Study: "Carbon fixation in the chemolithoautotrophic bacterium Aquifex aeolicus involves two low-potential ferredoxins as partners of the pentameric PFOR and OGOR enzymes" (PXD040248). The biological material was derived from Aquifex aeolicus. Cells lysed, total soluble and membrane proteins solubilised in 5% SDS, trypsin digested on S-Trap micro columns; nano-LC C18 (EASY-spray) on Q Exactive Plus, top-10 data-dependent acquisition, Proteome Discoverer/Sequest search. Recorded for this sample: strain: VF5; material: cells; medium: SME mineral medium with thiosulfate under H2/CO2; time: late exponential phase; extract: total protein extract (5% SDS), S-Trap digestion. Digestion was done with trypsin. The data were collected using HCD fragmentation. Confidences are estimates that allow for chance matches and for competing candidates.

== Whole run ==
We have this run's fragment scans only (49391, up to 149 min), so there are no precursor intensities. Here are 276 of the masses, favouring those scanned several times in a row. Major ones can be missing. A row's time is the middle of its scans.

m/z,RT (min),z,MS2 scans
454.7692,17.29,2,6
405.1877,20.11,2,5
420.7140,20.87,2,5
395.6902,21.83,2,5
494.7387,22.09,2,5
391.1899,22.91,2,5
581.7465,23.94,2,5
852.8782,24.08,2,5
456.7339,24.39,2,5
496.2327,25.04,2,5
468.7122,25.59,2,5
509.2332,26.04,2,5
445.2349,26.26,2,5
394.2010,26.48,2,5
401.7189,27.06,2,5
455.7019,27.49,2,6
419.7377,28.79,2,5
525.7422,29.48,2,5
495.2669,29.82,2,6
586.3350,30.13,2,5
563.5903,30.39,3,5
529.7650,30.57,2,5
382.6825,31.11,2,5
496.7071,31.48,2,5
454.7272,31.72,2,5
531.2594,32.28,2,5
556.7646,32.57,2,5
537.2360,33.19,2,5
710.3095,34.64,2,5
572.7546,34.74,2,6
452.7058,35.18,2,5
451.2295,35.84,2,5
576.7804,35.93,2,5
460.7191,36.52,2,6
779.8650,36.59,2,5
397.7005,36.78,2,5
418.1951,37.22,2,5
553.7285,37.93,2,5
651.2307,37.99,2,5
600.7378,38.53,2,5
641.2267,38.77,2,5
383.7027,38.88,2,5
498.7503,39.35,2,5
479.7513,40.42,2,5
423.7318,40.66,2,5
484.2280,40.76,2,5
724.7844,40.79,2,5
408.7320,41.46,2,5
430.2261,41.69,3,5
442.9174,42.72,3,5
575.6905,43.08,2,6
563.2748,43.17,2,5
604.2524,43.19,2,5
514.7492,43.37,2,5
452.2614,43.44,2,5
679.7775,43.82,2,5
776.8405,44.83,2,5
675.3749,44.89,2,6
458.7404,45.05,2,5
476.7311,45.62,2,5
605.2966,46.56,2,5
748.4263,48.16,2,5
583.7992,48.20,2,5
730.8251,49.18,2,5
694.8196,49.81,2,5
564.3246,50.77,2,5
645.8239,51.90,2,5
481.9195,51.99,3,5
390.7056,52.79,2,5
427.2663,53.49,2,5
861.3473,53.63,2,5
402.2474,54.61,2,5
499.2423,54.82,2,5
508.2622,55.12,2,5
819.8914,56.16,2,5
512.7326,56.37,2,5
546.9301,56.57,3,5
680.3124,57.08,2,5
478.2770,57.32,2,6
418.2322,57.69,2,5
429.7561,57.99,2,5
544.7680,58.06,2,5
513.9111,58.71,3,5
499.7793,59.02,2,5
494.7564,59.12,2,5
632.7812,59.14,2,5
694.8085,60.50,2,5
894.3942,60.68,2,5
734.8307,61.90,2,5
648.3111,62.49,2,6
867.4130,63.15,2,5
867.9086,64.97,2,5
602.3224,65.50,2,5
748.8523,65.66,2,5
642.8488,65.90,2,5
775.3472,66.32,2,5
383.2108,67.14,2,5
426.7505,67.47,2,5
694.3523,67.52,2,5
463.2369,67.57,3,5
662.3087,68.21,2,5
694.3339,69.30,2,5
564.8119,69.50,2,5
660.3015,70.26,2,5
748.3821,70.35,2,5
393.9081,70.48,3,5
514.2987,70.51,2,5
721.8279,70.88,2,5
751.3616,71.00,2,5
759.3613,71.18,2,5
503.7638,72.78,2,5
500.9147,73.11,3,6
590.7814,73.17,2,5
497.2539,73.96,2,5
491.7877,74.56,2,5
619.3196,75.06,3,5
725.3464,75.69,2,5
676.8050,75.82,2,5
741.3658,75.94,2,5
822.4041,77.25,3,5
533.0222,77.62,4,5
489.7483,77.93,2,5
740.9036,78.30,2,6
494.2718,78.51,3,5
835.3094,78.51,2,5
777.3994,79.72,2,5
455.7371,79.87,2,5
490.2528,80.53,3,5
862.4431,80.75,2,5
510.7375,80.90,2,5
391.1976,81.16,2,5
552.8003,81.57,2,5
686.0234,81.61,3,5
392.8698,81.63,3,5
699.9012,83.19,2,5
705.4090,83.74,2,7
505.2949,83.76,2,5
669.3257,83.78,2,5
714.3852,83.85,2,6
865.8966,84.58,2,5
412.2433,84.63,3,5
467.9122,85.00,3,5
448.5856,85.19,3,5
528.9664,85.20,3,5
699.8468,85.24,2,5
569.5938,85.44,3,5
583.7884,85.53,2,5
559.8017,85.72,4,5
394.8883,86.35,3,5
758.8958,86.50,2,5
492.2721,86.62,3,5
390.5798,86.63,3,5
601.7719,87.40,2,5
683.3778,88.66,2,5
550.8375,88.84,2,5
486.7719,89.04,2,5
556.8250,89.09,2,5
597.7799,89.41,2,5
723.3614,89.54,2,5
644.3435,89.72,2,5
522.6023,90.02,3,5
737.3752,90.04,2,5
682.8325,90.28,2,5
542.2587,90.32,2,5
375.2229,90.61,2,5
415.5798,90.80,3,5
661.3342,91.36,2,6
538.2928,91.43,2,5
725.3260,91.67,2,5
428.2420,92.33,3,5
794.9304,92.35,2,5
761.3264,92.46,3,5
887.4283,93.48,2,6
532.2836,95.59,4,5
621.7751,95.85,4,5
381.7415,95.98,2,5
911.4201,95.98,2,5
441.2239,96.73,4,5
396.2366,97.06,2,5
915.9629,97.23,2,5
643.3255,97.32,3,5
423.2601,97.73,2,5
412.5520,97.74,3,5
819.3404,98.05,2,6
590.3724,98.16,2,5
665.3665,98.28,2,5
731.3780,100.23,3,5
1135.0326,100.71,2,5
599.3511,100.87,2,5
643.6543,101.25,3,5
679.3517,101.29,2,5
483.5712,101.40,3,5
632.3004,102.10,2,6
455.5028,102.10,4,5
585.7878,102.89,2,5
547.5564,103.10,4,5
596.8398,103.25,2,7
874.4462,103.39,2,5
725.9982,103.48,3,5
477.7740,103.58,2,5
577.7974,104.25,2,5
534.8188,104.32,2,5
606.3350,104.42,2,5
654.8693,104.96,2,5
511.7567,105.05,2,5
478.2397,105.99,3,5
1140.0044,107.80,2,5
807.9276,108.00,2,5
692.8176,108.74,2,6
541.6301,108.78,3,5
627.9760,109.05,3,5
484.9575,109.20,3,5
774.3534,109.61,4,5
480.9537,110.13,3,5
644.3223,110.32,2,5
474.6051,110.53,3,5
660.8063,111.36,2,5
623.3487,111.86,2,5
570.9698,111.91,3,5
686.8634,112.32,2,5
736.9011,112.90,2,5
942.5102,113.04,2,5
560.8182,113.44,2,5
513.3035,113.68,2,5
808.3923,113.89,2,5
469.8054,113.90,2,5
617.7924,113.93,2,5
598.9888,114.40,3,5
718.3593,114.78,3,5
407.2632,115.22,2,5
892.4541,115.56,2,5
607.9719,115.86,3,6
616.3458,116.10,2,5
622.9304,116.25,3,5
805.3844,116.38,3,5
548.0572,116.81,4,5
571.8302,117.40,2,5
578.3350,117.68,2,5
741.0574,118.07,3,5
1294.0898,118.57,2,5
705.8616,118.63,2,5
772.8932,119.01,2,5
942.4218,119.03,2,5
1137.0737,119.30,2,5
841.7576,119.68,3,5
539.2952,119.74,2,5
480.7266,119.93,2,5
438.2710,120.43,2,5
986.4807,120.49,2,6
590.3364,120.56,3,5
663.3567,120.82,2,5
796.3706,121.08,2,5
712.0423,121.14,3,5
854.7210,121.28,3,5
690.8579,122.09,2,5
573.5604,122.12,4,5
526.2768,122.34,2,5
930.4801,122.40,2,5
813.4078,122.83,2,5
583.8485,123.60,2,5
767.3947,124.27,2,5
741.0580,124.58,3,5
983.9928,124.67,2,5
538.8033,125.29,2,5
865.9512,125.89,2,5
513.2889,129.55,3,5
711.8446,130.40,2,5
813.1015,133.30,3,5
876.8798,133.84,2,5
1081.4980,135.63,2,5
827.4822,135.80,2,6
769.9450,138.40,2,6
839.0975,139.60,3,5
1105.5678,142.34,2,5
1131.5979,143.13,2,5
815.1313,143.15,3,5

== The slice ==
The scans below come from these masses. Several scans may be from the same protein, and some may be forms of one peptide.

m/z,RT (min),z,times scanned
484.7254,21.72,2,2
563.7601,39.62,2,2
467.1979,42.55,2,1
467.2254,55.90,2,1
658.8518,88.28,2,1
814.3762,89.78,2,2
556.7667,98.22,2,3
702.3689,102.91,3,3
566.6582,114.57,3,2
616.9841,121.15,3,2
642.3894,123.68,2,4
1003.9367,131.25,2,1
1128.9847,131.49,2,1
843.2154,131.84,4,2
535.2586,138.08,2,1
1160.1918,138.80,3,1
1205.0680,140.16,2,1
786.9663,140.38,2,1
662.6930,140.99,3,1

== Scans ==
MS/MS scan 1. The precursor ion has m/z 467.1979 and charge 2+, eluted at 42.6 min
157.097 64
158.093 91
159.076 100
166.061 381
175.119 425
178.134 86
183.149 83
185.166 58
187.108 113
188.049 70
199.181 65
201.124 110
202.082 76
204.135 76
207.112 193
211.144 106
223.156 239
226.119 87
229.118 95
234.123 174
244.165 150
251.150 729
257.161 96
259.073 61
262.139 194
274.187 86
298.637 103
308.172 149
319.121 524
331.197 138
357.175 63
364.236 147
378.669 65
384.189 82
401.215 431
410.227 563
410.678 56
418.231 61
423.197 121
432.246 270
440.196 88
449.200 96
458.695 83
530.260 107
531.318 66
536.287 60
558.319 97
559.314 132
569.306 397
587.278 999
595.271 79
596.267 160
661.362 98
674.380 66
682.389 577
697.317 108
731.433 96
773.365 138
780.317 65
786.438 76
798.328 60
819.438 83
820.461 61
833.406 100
Match: C[Carbamidomethyl]WGEPER (prob. 99%)
Protein: Propionate--CoA ligase (acs, O67872)
Annotated peaks: y1+ at 175.119 | y3+ at 401.215 | y4+ at 530.260 | y5+ at 587.278 | y6+ at 773.365 | y1-NH3+ at 158.093 | y3-NH3+ at 384.189 | y6-NH3++ at 378.669 | a2+ at 319.121

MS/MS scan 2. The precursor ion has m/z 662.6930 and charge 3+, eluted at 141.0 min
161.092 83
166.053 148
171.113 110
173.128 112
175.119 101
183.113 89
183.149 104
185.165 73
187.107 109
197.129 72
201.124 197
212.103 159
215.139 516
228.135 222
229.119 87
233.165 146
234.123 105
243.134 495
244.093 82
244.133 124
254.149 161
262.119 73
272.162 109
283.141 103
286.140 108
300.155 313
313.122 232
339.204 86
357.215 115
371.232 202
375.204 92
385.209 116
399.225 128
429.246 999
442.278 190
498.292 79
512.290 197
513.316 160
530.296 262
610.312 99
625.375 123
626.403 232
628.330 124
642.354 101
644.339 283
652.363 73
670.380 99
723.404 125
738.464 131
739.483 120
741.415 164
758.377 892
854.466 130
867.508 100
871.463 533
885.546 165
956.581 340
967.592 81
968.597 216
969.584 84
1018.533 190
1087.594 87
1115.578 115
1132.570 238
Match: IEGVVTAALNFLNNTPNAK (prob. 99%)
Protein: Formate dehydrogenase alpha subunit (fdoG, O67146)
Annotated peaks: y4+ at 429.246 | y5+ at 530.296 | y6+ at 644.339 | y7+ at 758.377 | y8+ at 871.463 | y9+ at 1018.533 | y10+ at 1132.570 | b2+ at 243.134 | b3+ at 300.155 | b4+ at 399.225 | b5+ at 498.292 | b7+ at 670.380 | b8+ at 741.415 | y2-NH3+ at 201.124 | y5-H2O+ at 512.290 | b7-H2O+ at 652.363 | b8-H2O+ at 723.404 | a2+ at 215.139 | a3+ at 272.162 | a4+ at 371.232 | int. PN at 212.103 | int. LN at 228.135 | int. NF-CO at 234.123 | int. NF at 262.119 | int. PNA at 283.141 | int. EGV at 286.140 | int. GVVT at 357.215 | int. LNF at 375.204 | int. EGVV at 385.209

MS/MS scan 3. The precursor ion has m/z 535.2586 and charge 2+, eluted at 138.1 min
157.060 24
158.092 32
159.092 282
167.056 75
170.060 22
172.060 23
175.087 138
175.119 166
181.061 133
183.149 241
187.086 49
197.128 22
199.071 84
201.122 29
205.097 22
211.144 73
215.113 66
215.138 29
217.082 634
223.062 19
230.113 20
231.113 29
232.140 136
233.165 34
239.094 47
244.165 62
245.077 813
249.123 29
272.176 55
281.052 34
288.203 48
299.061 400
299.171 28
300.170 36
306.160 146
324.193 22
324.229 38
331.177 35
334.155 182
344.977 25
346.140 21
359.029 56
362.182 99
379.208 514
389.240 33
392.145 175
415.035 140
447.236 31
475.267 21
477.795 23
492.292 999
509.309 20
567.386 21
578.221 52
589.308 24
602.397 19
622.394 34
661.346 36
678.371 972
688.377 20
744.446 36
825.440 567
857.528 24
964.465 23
Match: DEFWIFGR (prob. 99%)
Protein: Formate dehydrogenase alpha subunit (fdoG, O67146)
Annotated peaks: y1+ at 175.119 | y2+ at 232.140 | y3+ at 379.208 | y4+ at 492.292 | y5+ at 678.371 | y6+ at 825.440 | b2+ at 245.077 | b3+ at 392.145 | b4+ at 578.221 | y1-NH3+ at 158.092 | y2-NH3+ at 215.113 | y3-NH3+ at 362.182 | y4-NH3+ at 475.267 | y5-NH3+ at 661.346 | y5-NH3++ at 331.177 | a2+ at 217.082 | int. FG at 205.097 | int. WI-CO at 272.176 | int. WI at 300.170 | int. FW-CO at 306.160 | int. FW at 334.155 | int. FWI at 447.236 | imm(W) at 159.092

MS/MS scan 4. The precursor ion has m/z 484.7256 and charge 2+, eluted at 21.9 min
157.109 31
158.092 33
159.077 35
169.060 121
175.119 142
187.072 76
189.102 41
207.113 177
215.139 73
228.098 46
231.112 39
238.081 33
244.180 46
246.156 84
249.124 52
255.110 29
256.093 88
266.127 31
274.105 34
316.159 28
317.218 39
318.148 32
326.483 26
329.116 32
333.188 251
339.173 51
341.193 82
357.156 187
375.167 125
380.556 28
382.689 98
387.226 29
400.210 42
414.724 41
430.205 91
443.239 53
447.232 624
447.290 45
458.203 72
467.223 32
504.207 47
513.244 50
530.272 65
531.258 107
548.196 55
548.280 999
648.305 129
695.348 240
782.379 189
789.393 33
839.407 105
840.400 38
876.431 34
Match: EGSFTNSAR (prob. 99%)
Protein: Formate dehydrogenase alpha subunit (fdoG, O67146)
Annotated peaks: y1+ at 175.119 | y2+ at 246.156 | y3+ at 333.188 | y4+ at 447.232 | y5+ at 548.280 | y6+ at 695.348 | y7+ at 782.379 | y8+ at 839.407 | b2+ at 187.072 | b3+ at 274.105 | y1-H2O+ at 157.109 | y1-NH3+ at 158.092 | y3-NH3+ at 316.159 | y4-NH3+ at 430.205 | y5-H2O+ at 530.272 | y5-NH3+ at 531.258 | y5-NH3++ at 266.127 | y6-H2O++ at 339.173 | y7-H2O++ at 382.689 | b2-H2O+ at 169.060 | b3-H2O+ at 256.093 | b5-H2O+ at 504.207 | a2+ at 159.077 | int. FT-H2O at 231.112 | int. FT at 249.124

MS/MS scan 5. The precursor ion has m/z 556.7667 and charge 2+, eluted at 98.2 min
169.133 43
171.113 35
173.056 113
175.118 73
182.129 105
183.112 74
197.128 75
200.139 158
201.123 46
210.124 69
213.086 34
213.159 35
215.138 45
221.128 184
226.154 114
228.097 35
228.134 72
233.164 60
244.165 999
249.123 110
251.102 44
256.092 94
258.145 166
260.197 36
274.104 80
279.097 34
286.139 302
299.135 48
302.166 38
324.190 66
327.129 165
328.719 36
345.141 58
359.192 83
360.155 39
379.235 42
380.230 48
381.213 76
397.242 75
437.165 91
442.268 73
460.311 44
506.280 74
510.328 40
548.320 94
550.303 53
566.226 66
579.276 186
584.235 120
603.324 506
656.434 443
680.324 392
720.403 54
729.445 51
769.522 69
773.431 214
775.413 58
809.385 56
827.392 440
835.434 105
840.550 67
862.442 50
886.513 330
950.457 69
Match: DGLFTGYDPK (prob. 99%)
Protein: Formate dehydrogenase alpha subunit (fdoG, O67146)
Annotated peaks: y2+ at 244.165 | y3+ at 359.192 | y5+ at 579.276 | y6+ at 680.324 | y7+ at 827.392 | b2+ at 173.056 | b3+ at 286.139 | y2-H2O+ at 226.154 | y7-H2O+ at 809.385 | a3+ at 258.145 | int. TGYD at 437.165
Probably co-isolated: DGTAIPVTVIK (2+, m/z 557.33): y2+ at 260.197 | b3+ at 274.104 | b4+ at 345.141 | y4+ at 460.311 | y6+ at 656.434 | y7+ at 769.522 | y8+ at 840.550

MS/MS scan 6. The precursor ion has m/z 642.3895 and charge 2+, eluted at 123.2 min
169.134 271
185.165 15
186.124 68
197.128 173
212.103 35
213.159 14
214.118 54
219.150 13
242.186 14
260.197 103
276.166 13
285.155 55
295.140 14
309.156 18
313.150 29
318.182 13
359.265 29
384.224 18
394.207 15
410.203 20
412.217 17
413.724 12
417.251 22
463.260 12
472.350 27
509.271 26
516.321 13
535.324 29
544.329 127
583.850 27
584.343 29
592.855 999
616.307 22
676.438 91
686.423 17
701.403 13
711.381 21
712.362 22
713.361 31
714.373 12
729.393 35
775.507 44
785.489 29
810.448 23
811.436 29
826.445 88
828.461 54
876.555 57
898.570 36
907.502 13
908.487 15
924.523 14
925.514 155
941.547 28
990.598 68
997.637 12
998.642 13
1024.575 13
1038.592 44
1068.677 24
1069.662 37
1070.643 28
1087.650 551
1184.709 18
Match: VPPNTVGFLVIK (prob. 99%)
Protein: Propionate--CoA ligase (acs, O67872)
Annotated peaks: y2+ at 260.197 | y3+ at 359.265 | y4+ at 472.350 | y6+ at 676.438 | y7+ at 775.507 | y8+ at 876.555 | y9+ at 990.598 | y10+ at 1087.650 | y10++ at 544.329 | y11+ at 1184.709 | y11++ at 592.855 | b2+ at 197.128 | b5+ at 509.271 | b9+ at 925.514 | b10+ at 1024.575 | y2-H2O+ at 242.186 | y10-H2O++ at 535.324 | y11-H2O++ at 583.850 | y11-NH3++ at 584.343 | b9-H2O+ at 907.502 | b9-NH3+ at 908.487 | a2+ at 169.134 | int. LV-CO at 185.165 | int. PN at 212.103 | int. LV at 213.159 | int. PNT-H2O at 295.140 | int. PPN at 309.156 | int. PNT at 313.150 | int. GFL at 318.182 | int. PPNT at 410.203 | int. PNTV at 412.217 | int. VGFL at 417.251 | int. PNTVGF at 616.307
Probably co-isolated: NVAVIVAQQVLK (2+, m/z 641.40): b2+ at 214.118 | b3+ at 285.155 | b4+ at 384.224 | y6+ at 686.423 | y7+ at 785.489 | y8+ at 898.570 | y9+ at 997.637 | y10+ at 1068.677

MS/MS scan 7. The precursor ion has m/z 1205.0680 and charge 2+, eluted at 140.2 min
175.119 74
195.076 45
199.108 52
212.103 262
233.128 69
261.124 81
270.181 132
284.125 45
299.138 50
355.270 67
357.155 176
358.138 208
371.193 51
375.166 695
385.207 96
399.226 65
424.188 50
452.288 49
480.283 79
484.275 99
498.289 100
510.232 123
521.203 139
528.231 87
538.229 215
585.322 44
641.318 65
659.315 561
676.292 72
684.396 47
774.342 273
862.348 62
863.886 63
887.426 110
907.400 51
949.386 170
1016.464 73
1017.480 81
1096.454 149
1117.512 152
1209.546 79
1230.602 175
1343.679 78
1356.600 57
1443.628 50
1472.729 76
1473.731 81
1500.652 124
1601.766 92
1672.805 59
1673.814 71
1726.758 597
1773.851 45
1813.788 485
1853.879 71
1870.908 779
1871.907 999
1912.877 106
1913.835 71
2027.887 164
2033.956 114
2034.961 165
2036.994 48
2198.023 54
Match: NPYYPTAEEILTEIN[Deamidated]GYYTR as its M+1 isotope (prob. 65%)
Protein: Formate dehydrogenase alpha subunit (fdoG, O67146), if the peptide is right
Annotated peaks: y1+ at 175.119 | y5+ at 659.315 | y6+ at 774.342 | y7+ at 887.426 | y8+ at 1016.464 | y9+ at 1117.512 | y10+ at 1230.602 | y11+ at 1343.679 | y12+ at 1472.729 | y13+ at 1601.766 | y14+ at 1672.805 | y15+ at 1773.851 | y16+ at 1870.908 | y17+ at 2033.956 | y17++ at 1017.480 | b2+ at 212.103 | b3+ at 375.166 | b4+ at 538.229 | y16-NH3+ at 1853.879 | b2-NH3+ at 195.076 | b3-H2O+ at 357.155 | b3-NH3+ at 358.138 | b4-NH3+ at 521.203 | a4+ at 510.232 | int. PT at 199.108 | int. PY-CO at 233.128 | int. PY at 261.124 | int. PYY at 424.188 | int. PTAEE at 528.231 | int. PTAEEI at 641.318 | y12+ 13C at 1473.731 | y14+ 13C at 1673.814 | y16+ 13C at 1871.907 | y17+ 13C at 2034.961

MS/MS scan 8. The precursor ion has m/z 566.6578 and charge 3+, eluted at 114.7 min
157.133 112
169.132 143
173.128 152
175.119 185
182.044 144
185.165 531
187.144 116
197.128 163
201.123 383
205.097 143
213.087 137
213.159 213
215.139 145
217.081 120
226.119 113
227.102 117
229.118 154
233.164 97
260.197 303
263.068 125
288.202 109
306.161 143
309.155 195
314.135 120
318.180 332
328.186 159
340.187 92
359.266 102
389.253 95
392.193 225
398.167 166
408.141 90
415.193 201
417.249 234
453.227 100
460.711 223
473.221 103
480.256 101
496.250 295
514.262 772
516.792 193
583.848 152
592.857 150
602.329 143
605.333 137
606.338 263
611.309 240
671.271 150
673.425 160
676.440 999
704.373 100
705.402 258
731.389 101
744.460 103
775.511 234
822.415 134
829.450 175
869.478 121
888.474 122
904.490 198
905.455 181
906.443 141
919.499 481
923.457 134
Compared with scan 6, this peptide measures about 414.19 Da heavier. Shared peaks include that scan's y2+, y3+, y6+, y7+ and y11++. Moved by the same mass: scan 6's b2+ to 611.309 (b6+ here), b5+ to 923.457 (b9+ here).
Match: DGNKVPPNTVGFLVIK (prob. 99%)
Protein: Propionate--CoA ligase (acs, O67872)
Annotated peaks: y2+ at 260.197 | y3+ at 359.266 | y6+ at 676.440 | y7+ at 775.511 | y11++ at 592.857 | b4+ at 415.193 | b5+ at 514.262 | b6+ at 611.309 | b6++ at 306.161 | b8+ at 822.415 | b9+ at 923.457 | y11-H2O++ at 583.848 | b4-NH3+ at 398.167 | b5-H2O+ at 496.250 | b9-H2O+ at 905.455 | b9-H2O++ at 453.227 | int. PPN at 309.155 | int. GFL at 318.180 | int. VGFL at 417.249

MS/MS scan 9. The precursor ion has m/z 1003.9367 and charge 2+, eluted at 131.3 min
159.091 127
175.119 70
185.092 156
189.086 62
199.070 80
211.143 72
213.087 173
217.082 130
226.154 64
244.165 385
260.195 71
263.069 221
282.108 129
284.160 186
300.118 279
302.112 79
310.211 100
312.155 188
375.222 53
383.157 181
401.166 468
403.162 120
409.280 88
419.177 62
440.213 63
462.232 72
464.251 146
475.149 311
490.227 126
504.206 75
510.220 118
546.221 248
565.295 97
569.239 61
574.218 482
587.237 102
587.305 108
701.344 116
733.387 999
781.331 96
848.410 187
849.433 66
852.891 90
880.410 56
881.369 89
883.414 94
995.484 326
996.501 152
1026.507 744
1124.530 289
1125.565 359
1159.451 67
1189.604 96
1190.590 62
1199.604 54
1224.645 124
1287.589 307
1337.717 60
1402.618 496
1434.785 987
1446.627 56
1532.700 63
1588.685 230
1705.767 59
Match: DTTTWDYEFDPATGYPK (prob. 99%)
Protein: Formate dehydrogenase alpha subunit (fdoG, O67146)
Annotated peaks: y2+ at 244.165 | y4+ at 464.251 | y5+ at 565.295 | y7+ at 733.387 | y8+ at 848.410 | y9+ at 995.484 | y10+ at 1124.530 | y11+ at 1287.589 | y12+ at 1402.618 | y13+ at 1588.685 | b2+ at 217.082 | b4+ at 419.177 | b9+ at 1159.451 | y2-H2O+ at 226.154 | b2-H2O+ at 199.070 | b3-H2O+ at 300.118 | b4-H2O+ at 401.166 | b5-H2O+ at 587.237 | a2+ at 189.086 | int. DP-CO at 185.092 | int. DP at 213.087 | int. WD at 302.112 | int. TWD at 403.162 | int. TTTW at 490.227 | int. TTWD at 504.206 | imm(W) at 159.091

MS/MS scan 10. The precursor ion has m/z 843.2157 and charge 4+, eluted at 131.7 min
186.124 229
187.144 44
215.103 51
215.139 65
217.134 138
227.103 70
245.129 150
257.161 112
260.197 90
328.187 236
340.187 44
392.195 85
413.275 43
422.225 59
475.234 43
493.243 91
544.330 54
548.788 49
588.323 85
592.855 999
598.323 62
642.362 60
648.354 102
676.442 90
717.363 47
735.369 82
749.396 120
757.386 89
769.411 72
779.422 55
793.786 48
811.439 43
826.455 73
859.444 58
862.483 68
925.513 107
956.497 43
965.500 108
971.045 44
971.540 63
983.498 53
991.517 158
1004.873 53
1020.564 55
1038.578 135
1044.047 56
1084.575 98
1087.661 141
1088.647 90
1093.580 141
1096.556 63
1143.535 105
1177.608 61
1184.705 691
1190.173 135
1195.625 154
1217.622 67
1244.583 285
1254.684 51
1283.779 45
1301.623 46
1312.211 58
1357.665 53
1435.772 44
Against scan 8, this peptide measures about 1671.88 Da heavier. Recurring here: scan 8's y2+, y6+ and y11++.
Match: AGKPFFTIEPEIVDKDGNKVPPNTVGFLVIK (prob. 90%)
Protein: Propionate--CoA ligase (acs, O67872)
Annotated peaks: y2+ at 260.197 | y6+ at 676.442 | y10+ at 1087.661 | y10++ at 544.330 | y11+ at 1184.705 | y11++ at 592.855 | y12+ at 1283.779 | y18++ at 971.045 | y22++ at 1190.173 | y22+++ at 793.786 | y23++ at 1254.684 | y28+++ at 1038.578 | b3+ at 257.161 | b6+ at 648.354 | b7+ at 749.396 | b8+ at 862.483 | b9+ at 991.517 | b11+ at 1217.622 | b19++ at 1044.047 | b20++ at 1093.580 | b20-H2O++ at 1084.575 | int. GK at 186.124 | int. TI-CO at 187.144 | int. VD at 215.103 | int. TI at 215.139 | int. PF-CO at 217.134 | int. EP at 227.103 | int. PF at 245.129 | int. IVD at 328.187 | int. IEP at 340.187 | int. PFF at 392.195 | int. PFFT at 493.243 | int. PFFTIE at 735.369 | y18++ 13C at 971.540

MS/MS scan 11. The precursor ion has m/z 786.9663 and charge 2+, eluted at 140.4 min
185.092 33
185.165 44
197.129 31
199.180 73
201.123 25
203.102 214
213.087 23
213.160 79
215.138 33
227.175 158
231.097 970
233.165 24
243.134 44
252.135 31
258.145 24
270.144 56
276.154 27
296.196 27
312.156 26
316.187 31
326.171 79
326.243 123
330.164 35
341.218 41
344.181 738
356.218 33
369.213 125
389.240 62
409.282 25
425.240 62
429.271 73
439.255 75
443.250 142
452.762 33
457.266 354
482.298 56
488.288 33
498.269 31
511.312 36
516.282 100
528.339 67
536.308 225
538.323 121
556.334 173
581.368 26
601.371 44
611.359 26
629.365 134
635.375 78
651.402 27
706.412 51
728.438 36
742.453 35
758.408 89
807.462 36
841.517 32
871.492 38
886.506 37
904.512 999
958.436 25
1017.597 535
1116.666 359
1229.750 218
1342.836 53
Match: TEILVLPTAVFLEK (prob. 99%)
Protein: Formate dehydrogenase alpha subunit (fdoG, O67146)
Annotated peaks: y2+ at 276.154 | y3+ at 389.240 | y4+ at 536.308 | y5+ at 635.375 | y6+ at 706.412 | y7+ at 807.462 | y8+ at 904.512 | y8++ at 452.762 | y9+ at 1017.597 | y10+ at 1116.666 | y11+ at 1229.750 | y12+ at 1342.836 | b2+ at 231.097 | b3+ at 344.181 | b4+ at 457.266 | b5+ at 556.334 | y2-H2O+ at 258.145 | y8-H2O+ at 886.506 | b2-H2O+ at 213.087 | b3-H2O+ at 326.171 | b4-H2O+ at 439.255 | b5-H2O+ at 538.323 | b6-H2O+ at 651.402 | a2+ at 203.102 | a3+ at 316.187 | a4+ at 429.271 | a5+ at 528.339 | int. LV-CO at 185.165 | int. IL-CO at 199.180 | int. LV at 213.160 | int. EI-CO at 215.138 | int. IL at 227.175 | int. EI at 243.134 | int. PTA-H2O at 252.135 | int. PTA at 270.144 | int. ILV at 326.243 | int. EIL at 356.218 | int. PTAV at 369.213 | int. PTAVF at 516.282 | int. PTAVFL at 629.365

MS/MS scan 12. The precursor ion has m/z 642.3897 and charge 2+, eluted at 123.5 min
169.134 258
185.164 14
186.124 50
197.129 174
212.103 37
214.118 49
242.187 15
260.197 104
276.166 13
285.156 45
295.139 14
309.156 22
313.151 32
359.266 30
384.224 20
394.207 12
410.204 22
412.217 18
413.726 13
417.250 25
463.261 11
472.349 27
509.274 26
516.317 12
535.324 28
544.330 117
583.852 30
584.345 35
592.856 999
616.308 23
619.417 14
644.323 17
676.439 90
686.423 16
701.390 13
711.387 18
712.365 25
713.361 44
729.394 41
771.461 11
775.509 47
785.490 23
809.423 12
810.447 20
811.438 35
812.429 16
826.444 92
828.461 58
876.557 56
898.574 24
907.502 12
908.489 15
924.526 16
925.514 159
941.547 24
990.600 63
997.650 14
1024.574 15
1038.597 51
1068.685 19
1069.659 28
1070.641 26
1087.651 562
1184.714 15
The same precursor as scan 6 and at about the same time. The peaks in common include that scan's y6+, y7+, y8+, y9+, y10+, y10++, y11+ and y11++.
Match: VPPNTVGFLVIK (prob. 99%)
Protein: Propionate--CoA ligase (acs, O67872)
Annotated peaks: y2+ at 260.197 | y3+ at 359.266 | y4+ at 472.349 | y5+ at 619.417 | y6+ at 676.439 | y7+ at 775.509 | y8+ at 876.557 | y9+ at 990.600 | y10+ at 1087.651 | y10++ at 544.330 | y11+ at 1184.714 | y11++ at 592.856 | b2+ at 197.129 | b5+ at 509.274 | b8+ at 812.429 | b9+ at 925.514 | b10+ at 1024.574 | y2-H2O+ at 242.187 | y10-H2O++ at 535.324 | y11-H2O++ at 583.852 | y11-NH3++ at 584.345 | b9-H2O+ at 907.502 | b9-NH3+ at 908.489 | a2+ at 169.134 | int. PN at 212.103 | int. PNT-H2O at 295.139 | int. PPN at 309.156 | int. PNT at 313.151 | int. PPNT at 410.204 | int. PNTV at 412.217 | int. VGFL at 417.250 | int. PNTVGF at 616.308

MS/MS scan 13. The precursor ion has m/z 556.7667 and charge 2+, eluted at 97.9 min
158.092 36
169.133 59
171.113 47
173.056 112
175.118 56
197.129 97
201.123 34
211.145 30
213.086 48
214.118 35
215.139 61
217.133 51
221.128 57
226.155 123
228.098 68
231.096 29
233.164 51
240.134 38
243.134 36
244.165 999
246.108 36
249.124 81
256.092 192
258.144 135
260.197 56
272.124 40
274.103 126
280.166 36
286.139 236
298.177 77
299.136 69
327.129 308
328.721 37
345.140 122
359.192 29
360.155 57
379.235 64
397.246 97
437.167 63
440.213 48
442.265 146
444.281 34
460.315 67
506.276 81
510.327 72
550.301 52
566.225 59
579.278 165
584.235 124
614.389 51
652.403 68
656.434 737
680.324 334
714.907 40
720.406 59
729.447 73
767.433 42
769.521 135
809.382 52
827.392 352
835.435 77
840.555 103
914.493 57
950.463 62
The same precursor as scan 5 and at about the same time. The peaks in common include that scan's b2+, b3+, y2+, y3+, y5+, y6+ and y7+.
Match: DGLFTGYDPK (prob. 99%)
Protein: Formate dehydrogenase alpha subunit (fdoG, O67146)
Annotated peaks: y2+ at 244.165 | y3+ at 359.192 | y5+ at 579.278 | y6+ at 680.324 | y7+ at 827.392 | b2+ at 173.056 | b3+ at 286.139 | y2-H2O+ at 226.155 | y7-H2O+ at 809.382 | a3+ at 258.144 | int. TGYD at 437.167
Probably co-isolated: DGTAIPVTVIK (2+, m/z 557.33): y2+ at 260.197 | b3+ at 274.103 | b4+ at 345.140 | y4+ at 460.315 | y6+ at 656.434 | y7+ at 769.521 | y8+ at 840.555

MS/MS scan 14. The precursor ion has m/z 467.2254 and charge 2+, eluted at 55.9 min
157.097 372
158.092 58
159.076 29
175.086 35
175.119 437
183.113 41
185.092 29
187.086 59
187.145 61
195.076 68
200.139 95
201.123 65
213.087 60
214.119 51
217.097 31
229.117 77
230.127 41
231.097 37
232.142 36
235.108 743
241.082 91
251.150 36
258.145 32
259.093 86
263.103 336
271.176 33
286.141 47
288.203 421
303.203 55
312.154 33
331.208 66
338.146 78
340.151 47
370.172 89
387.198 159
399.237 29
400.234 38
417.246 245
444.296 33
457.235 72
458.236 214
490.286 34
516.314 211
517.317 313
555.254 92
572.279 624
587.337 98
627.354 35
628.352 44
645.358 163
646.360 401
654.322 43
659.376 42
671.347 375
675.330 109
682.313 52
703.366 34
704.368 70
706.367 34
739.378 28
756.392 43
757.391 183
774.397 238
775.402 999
Match: DFVNAPDR (prob. 99%)
Protein: Formate dehydrogenase alpha subunit (fdoG, O67146)
Annotated peaks: y1+ at 175.119 | y3+ at 387.198 | y4+ at 458.236 | y5+ at 572.279 | y6+ at 671.347 | b2+ at 263.103 | y1-NH3+ at 158.092 | y3-NH3+ at 370.172 | y5-NH3+ at 555.254 | y6-NH3+ at 654.322 | a2+ at 235.108

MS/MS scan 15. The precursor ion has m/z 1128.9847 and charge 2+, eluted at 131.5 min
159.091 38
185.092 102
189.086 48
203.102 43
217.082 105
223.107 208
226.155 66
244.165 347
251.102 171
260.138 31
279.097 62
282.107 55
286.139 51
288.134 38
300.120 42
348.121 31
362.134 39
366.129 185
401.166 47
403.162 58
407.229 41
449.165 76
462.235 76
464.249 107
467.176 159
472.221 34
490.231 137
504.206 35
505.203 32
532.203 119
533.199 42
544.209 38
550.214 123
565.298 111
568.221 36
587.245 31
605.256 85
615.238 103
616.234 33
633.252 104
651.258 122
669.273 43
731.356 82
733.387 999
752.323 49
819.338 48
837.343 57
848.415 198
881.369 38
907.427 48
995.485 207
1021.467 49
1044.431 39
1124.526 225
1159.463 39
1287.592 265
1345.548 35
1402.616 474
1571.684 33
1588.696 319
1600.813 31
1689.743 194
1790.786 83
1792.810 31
Relative to scan 9, the neutral mass is about 250.10 Da heavier. Recurring here: that scan's y5+, y7+, y8+, y9+, y10+, y11+, y12+ and y13+. Shifted by that mass: that scan's b2+ to 467.176 (b4+ here), b4+ to 669.273 (b6+ here).
Match: SYDTTTWDYEFDPATGYPK (prob. 99%)
Protein: Formate dehydrogenase alpha subunit (fdoG, O67146)
Annotated peaks: y2+ at 244.165 | y3+ at 407.229 | y4+ at 464.249 | y5+ at 565.298 | y7+ at 733.387 | y8+ at 848.415 | y9+ at 995.485 | y10+ at 1124.526 | y11+ at 1287.592 | y12+ at 1402.616 | y13+ at 1588.696 | y14+ at 1689.743 | y15+ at 1790.786 | b2+ at 251.102 | b3+ at 366.129 | b4+ at 467.176 | b5+ at 568.221 | b6+ at 669.273 | y2-H2O+ at 226.155 | b3-H2O+ at 348.121 | b4-H2O+ at 449.165 | b5-H2O+ at 550.214 | b6-H2O+ at 651.258 | b7-H2O+ at 837.343 | a2+ at 223.107 | int. TT-H2O at 185.092 | int. DT-CO at 189.086 | int. TT at 203.102 | int. DT at 217.082 | int. TW-CO at 260.138 | int. YD at 279.097 | int. TW at 288.134 | int. TWD at 403.162 | int. TTTW at 490.231 | int. TTWD at 504.206 | imm(W) at 159.091

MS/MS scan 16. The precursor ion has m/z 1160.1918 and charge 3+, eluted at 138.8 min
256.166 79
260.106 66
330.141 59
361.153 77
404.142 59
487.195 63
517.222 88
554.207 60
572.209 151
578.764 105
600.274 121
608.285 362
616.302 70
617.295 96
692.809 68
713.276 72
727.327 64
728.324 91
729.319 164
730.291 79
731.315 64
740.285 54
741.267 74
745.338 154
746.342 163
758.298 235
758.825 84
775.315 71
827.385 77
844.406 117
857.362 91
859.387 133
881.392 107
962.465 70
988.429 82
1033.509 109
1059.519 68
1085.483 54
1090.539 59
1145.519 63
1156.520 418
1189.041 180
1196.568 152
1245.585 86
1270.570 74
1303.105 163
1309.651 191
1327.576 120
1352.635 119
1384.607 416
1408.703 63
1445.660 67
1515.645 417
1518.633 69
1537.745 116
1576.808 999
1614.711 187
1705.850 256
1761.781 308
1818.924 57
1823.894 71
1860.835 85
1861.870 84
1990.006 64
Match: GAMTNNWVDISNSDLVFVMGGNPAENHPC[Carbamidomethyl]GFK (prob. 99%)
Protein: Formate dehydrogenase alpha subunit (fdoG, O67146)
Annotated peaks: y5+ at 608.285 | y6+ at 745.338 | y7+ at 859.387 | y8+ at 988.429 | y10+ at 1156.520 | y10++ at 578.764 | y11+ at 1270.570 | y12+ at 1327.576 | y13+ at 1384.607 | y13++ at 692.809 | y14+ at 1515.645 | y15+ at 1614.711 | y16+ at 1761.781 | y16++ at 881.392 | y17+ at 1860.835 | y21++ at 1145.519 | y22++ at 1189.041 | y23++ at 1245.585 | y24++ at 1303.105 | y25++ at 1352.635 | y26++ at 1445.660 | b3+ at 260.106 | b4+ at 361.153 | b7+ at 775.315 | y6-NH3+ at 728.324 | b6-NH3+ at 572.209 | b7-NH3+ at 758.298 | b8-NH3+ at 857.362 | b10-NH3+ at 1085.483 | int. TNN at 330.141 | int. SNSD at 404.142

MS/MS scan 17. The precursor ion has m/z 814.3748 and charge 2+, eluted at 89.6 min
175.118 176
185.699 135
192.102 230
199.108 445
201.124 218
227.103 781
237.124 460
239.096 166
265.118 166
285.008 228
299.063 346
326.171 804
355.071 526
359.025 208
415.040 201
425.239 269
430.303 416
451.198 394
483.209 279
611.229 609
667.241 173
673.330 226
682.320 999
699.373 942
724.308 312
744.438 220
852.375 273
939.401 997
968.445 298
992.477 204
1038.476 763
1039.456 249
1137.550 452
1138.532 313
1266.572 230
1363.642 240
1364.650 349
Match: YTPEVVSQIC[Carbamidomethyl]GC[Carbamidomethyl]SK (prob. 99%)
Protein: Formate dehydrogenase alpha subunit (fdoG, O67146)
Annotated peaks: y4+ at 451.198 | y5+ at 611.229 | y6+ at 724.308 | y7+ at 852.375 | y8+ at 939.401 | y9+ at 1038.476 | y10+ at 1137.550 | y11+ at 1266.572 | y12+ at 1363.642 | y12++ at 682.320 | b2+ at 265.118 | a2+ at 237.124 | int. TP at 199.108 | int. PE at 227.103 | int. PEV at 326.171 | int. PEVV at 425.239 | y12+ 13C at 1364.650

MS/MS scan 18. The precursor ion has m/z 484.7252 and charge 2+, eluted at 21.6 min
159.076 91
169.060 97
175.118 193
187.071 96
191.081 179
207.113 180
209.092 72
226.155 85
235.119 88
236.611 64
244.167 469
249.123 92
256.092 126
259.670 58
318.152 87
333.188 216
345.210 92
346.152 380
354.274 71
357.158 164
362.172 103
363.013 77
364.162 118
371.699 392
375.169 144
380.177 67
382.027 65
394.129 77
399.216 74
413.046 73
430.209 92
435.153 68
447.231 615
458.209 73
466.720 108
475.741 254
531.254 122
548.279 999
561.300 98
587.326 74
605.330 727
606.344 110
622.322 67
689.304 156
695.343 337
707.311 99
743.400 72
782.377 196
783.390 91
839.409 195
The same precursor as scan 4 and at about the same time. Recurring here: scan 4's b2+, y1+, y3+, y4+, y5+, y6+, y7+ and y8+.
Match: EGSFTNSAR (prob. 99%)
Protein: Formate dehydrogenase alpha subunit (fdoG, O67146)
Annotated peaks: y1+ at 175.118 | y3+ at 333.188 | y4+ at 447.231 | y5+ at 548.279 | y6+ at 695.343 | y7+ at 782.377 | y8+ at 839.409 | b2+ at 187.071 | y4-NH3+ at 430.209 | y5-NH3+ at 531.254 | b2-H2O+ at 169.060 | b3-H2O+ at 256.092 | a2+ at 159.076

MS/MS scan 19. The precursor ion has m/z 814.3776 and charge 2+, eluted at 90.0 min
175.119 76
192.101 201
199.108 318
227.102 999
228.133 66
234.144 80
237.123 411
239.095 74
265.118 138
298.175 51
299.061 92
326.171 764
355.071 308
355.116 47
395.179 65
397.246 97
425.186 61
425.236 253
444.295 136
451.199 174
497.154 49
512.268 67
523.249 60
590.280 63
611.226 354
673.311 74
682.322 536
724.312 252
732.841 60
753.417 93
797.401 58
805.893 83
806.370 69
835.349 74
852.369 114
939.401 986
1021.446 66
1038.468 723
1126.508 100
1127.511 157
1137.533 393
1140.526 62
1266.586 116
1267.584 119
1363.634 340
The same precursor as scan 17 and at about the same time. Shared peaks include scan 17's y6+, y7+, y8+, y9+, y10+, y11+, y12+ and y12++.
Match: YTPEVVSQIC[Carbamidomethyl]GC[Carbamidomethyl]SK (prob. 99%)
Protein: Formate dehydrogenase alpha subunit (fdoG, O67146)
Annotated peaks: y2+ at 234.144 | y4+ at 451.199 | y5+ at 611.226 | y6+ at 724.312 | y7+ at 852.369 | y8+ at 939.401 | y9+ at 1038.468 | y10+ at 1137.533 | y11+ at 1266.586 | y12+ at 1363.634 | y12++ at 682.322 | y13++ at 732.841 | b2+ at 265.118 | b5+ at 590.280 | y7-NH3+ at 835.349 | y9-NH3+ at 1021.446 | y12-H2O++ at 673.311 | a2+ at 237.123 | int. TP at 199.108 | int. PE at 227.102 | int. PEV at 326.171 | int. PEVV at 425.236 | int. PEVVS at 512.268 | y11+ 13C at 1267.584

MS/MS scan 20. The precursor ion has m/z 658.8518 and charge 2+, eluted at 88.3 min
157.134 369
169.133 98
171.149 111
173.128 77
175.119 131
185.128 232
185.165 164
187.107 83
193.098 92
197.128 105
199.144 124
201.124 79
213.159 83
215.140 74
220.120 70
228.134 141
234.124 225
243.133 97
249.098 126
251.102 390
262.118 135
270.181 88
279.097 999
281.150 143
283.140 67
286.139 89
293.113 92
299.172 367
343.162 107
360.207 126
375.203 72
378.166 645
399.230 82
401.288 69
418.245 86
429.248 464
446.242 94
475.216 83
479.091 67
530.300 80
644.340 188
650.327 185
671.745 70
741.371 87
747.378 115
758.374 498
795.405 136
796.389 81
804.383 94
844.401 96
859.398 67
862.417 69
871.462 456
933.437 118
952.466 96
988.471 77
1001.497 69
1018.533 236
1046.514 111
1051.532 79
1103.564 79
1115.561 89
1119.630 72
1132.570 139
Compared with scan 2, this peptide measures about 669.37 Da lighter. Recurring here: scan 2's y4+, y5+, y6+, y7+, y8+, y9+ and y10+.
Match: ALNFLNNTPNAK (prob. 99%)
Protein: Formate dehydrogenase alpha subunit (fdoG, O67146)
Annotated peaks: y4+ at 429.248 | y5+ at 530.300 | y6+ at 644.340 | y7+ at 758.374 | y8+ at 871.462 | y9+ at 1018.533 | y10+ at 1132.570 | b2+ at 185.128 | b3+ at 299.172 | b4+ at 446.242 | y2-NH3+ at 201.124 | y9-NH3+ at 1001.497 | y10-NH3+ at 1115.561 | a2+ at 157.134 | a4+ at 418.245 | prec-NH3++ at 650.327 | int. PNA at 283.140 | int. LNF at 375.203

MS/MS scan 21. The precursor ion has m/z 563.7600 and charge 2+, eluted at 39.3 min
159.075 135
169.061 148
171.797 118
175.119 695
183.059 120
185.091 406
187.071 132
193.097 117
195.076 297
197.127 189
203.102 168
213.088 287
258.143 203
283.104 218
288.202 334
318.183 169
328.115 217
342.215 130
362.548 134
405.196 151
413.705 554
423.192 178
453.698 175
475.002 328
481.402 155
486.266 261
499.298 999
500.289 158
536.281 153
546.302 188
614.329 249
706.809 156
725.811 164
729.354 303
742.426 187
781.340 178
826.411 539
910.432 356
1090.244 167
Match: EGNPDDPINR (prob. 99%)
Protein: Formate dehydrogenase alpha subunit (fdoG, O67146)
Annotated peaks: y1+ at 175.119 | y4+ at 499.298 | y5+ at 614.329 | y6+ at 729.354 | y7+ at 826.411 | y7++ at 413.705 | b2+ at 187.071 | y7-NH3++ at 405.196 | b2-H2O+ at 169.061 | b3-H2O+ at 283.104 | a2+ at 159.075 | int. PD-CO at 185.091 | int. PD at 213.088 | int. PDD at 328.115

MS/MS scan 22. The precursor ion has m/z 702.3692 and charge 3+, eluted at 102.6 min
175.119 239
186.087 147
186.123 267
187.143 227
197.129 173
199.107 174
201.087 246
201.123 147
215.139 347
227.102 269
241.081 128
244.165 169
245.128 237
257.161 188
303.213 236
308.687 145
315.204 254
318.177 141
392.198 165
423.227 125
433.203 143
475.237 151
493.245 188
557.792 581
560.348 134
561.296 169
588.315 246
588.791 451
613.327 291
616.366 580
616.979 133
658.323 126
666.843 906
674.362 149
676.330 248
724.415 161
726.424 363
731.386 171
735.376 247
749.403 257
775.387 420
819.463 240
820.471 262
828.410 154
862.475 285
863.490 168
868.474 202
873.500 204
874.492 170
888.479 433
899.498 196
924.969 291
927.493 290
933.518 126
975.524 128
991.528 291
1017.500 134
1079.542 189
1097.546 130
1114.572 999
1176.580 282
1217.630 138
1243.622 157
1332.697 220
Against scan 10, the neutral mass is about 1264.75 Da lighter. The peaks in common include that scan's b3+, b7+, b8+, b9+ and b11+. Shifted by that mass, divided by the ion's charge: scan 10's y22++ to 557.792 (y10++ here).
Match: AGKPFFTIEPEIVDKDGNK (prob. 99%)
Protein: Propionate--CoA ligase (acs, O67872)
Annotated peaks: y3+ at 318.177 | y4+ at 433.203 | y5+ at 561.296 | y6+ at 676.330 | y7+ at 775.387 | y8+ at 888.479 | y10+ at 1114.572 | y10++ at 557.792 | y11+ at 1243.622 | y16++ at 924.969 | b3+ at 257.161 | b7+ at 749.403 | b8+ at 862.475 | b9+ at 991.528 | b11+ at 1217.630 | y6-H2O+ at 658.323 | y10-NH3+ at 1097.546 | b7-H2O+ at 731.386 | b8-NH3++ at 423.227 | int. PFF at 392.198 | int. PFFT at 493.245 | int. PFFTIE at 735.376

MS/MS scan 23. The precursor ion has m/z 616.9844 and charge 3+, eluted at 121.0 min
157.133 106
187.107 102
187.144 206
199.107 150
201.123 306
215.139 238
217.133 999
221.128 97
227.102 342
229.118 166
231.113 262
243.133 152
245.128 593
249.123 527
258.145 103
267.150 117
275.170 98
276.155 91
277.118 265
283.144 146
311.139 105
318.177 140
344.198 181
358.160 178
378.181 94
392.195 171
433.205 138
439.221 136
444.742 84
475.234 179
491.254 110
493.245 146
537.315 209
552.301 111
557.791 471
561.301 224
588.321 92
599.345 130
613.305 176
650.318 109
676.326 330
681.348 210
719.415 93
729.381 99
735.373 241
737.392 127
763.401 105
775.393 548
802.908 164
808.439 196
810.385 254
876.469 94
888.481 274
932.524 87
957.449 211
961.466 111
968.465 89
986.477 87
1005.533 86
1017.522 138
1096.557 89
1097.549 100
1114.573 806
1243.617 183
Relative to scan 22, the neutral mass is about 256.15 Da lighter. Recurring here: scan 22's y4+, y5+, y6+, y7+, y8+, y10+, y10++ and y11+. Shifted by that mass: that scan's b7+ to 493.245 (b4+ here), b9+ to 735.373 (b6+ here), b11+ to 961.466 (b8+ here).
Match: PFFTIEPEIVDKDGNK (prob. 99%)
Protein: Propionate--CoA ligase (acs, O67872)
Annotated peaks: y3+ at 318.177 | y4+ at 433.205 | y5+ at 561.301 | y6+ at 676.326 | y7+ at 775.393 | y8+ at 888.481 | y8++ at 444.742 | y9+ at 1017.522 | y10+ at 1114.573 | y10++ at 557.791 | y11+ at 1243.617 | y13++ at 729.381 | y14++ at 802.908 | b2+ at 245.128 | b3+ at 392.195 | b4+ at 493.245 | b6+ at 735.373 | b8+ at 961.466 | y10-H2O+ at 1096.557 | y10-NH3+ at 1097.549 | y11-H2O++ at 613.305 | b4-H2O+ at 475.234 | b5-H2O+ at 588.321 | a2+ at 217.133 | int. TI-CO at 187.144 | int. EP-CO at 199.107 | int. TI at 215.139 | int. FT-CO at 221.128 | int. EP at 227.102 | int. FT-H2O at 231.113 | int. IE at 243.133 | int. FT at 249.123 | int. FTIE at 491.254

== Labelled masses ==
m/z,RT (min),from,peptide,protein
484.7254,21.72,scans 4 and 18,EGSFTNSAR,fdoG
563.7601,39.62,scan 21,EGNPDDPINR,fdoG
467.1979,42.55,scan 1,C[Carbamidomethyl]WGEPER,acs
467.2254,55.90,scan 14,DFVNAPDR,fdoG
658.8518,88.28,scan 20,ALNFLNNTPNAK,fdoG
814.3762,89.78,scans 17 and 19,YTPEVVSQIC[Carbamidomethyl]GC[Carbamidomethyl]SK,fdoG
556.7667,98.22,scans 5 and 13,DGLFTGYDPK,fdoG
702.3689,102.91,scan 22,AGKPFFTIEPEIVDKDGNK,acs
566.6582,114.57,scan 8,DGNKVPPNTVGFLVIK,acs
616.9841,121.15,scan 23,PFFTIEPEIVDKDGNK,acs
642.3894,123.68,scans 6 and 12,VPPNTVGFLVIK,acs
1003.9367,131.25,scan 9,DTTTWDYEFDPATGYPK,fdoG
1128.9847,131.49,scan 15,SYDTTTWDYEFDPATGYPK,fdoG
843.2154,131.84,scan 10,AGKPFFTIEPEIVDKDGNKVPPNTVGFLVIK,acs
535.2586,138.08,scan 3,DEFWIFGR,fdoG
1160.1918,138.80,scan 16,GAMTNNWVDISNSDLVFVMGGNPAENHPC[Carbamidomethyl]GFK,fdoG
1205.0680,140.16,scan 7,NPYYPTAEEILTEIN[Deamidated]GYYTR as its M+1 isotope (uncertain),"fdoG, if the peptide is right"
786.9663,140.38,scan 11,TEILVLPTAVFLEK,fdoG
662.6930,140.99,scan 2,IEGVVTAALNFLNNTPNAK,fdoG

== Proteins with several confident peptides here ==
- Scans 1, 6, 8, 10, 12, 22 and 23: 6 peptides of Propionate--CoA ligase (acs, O67872). These scans cover residues 437-467 and 477-483 of its 510 residues.
- Scans 2, 3, 4, 5, 9, 11, 13, 14, 15, 16, 17, 18, 19, 20 and 21: 12 peptides of Formate dehydrogenase alpha subunit (fdoG, O67146). These scans cover residues 82-91, 103-110, 214-245, 323-332, 335-353, 375-388, 554-572, 610-632 and 649-656 of its 1015 residues. Scan 7 may belong here too.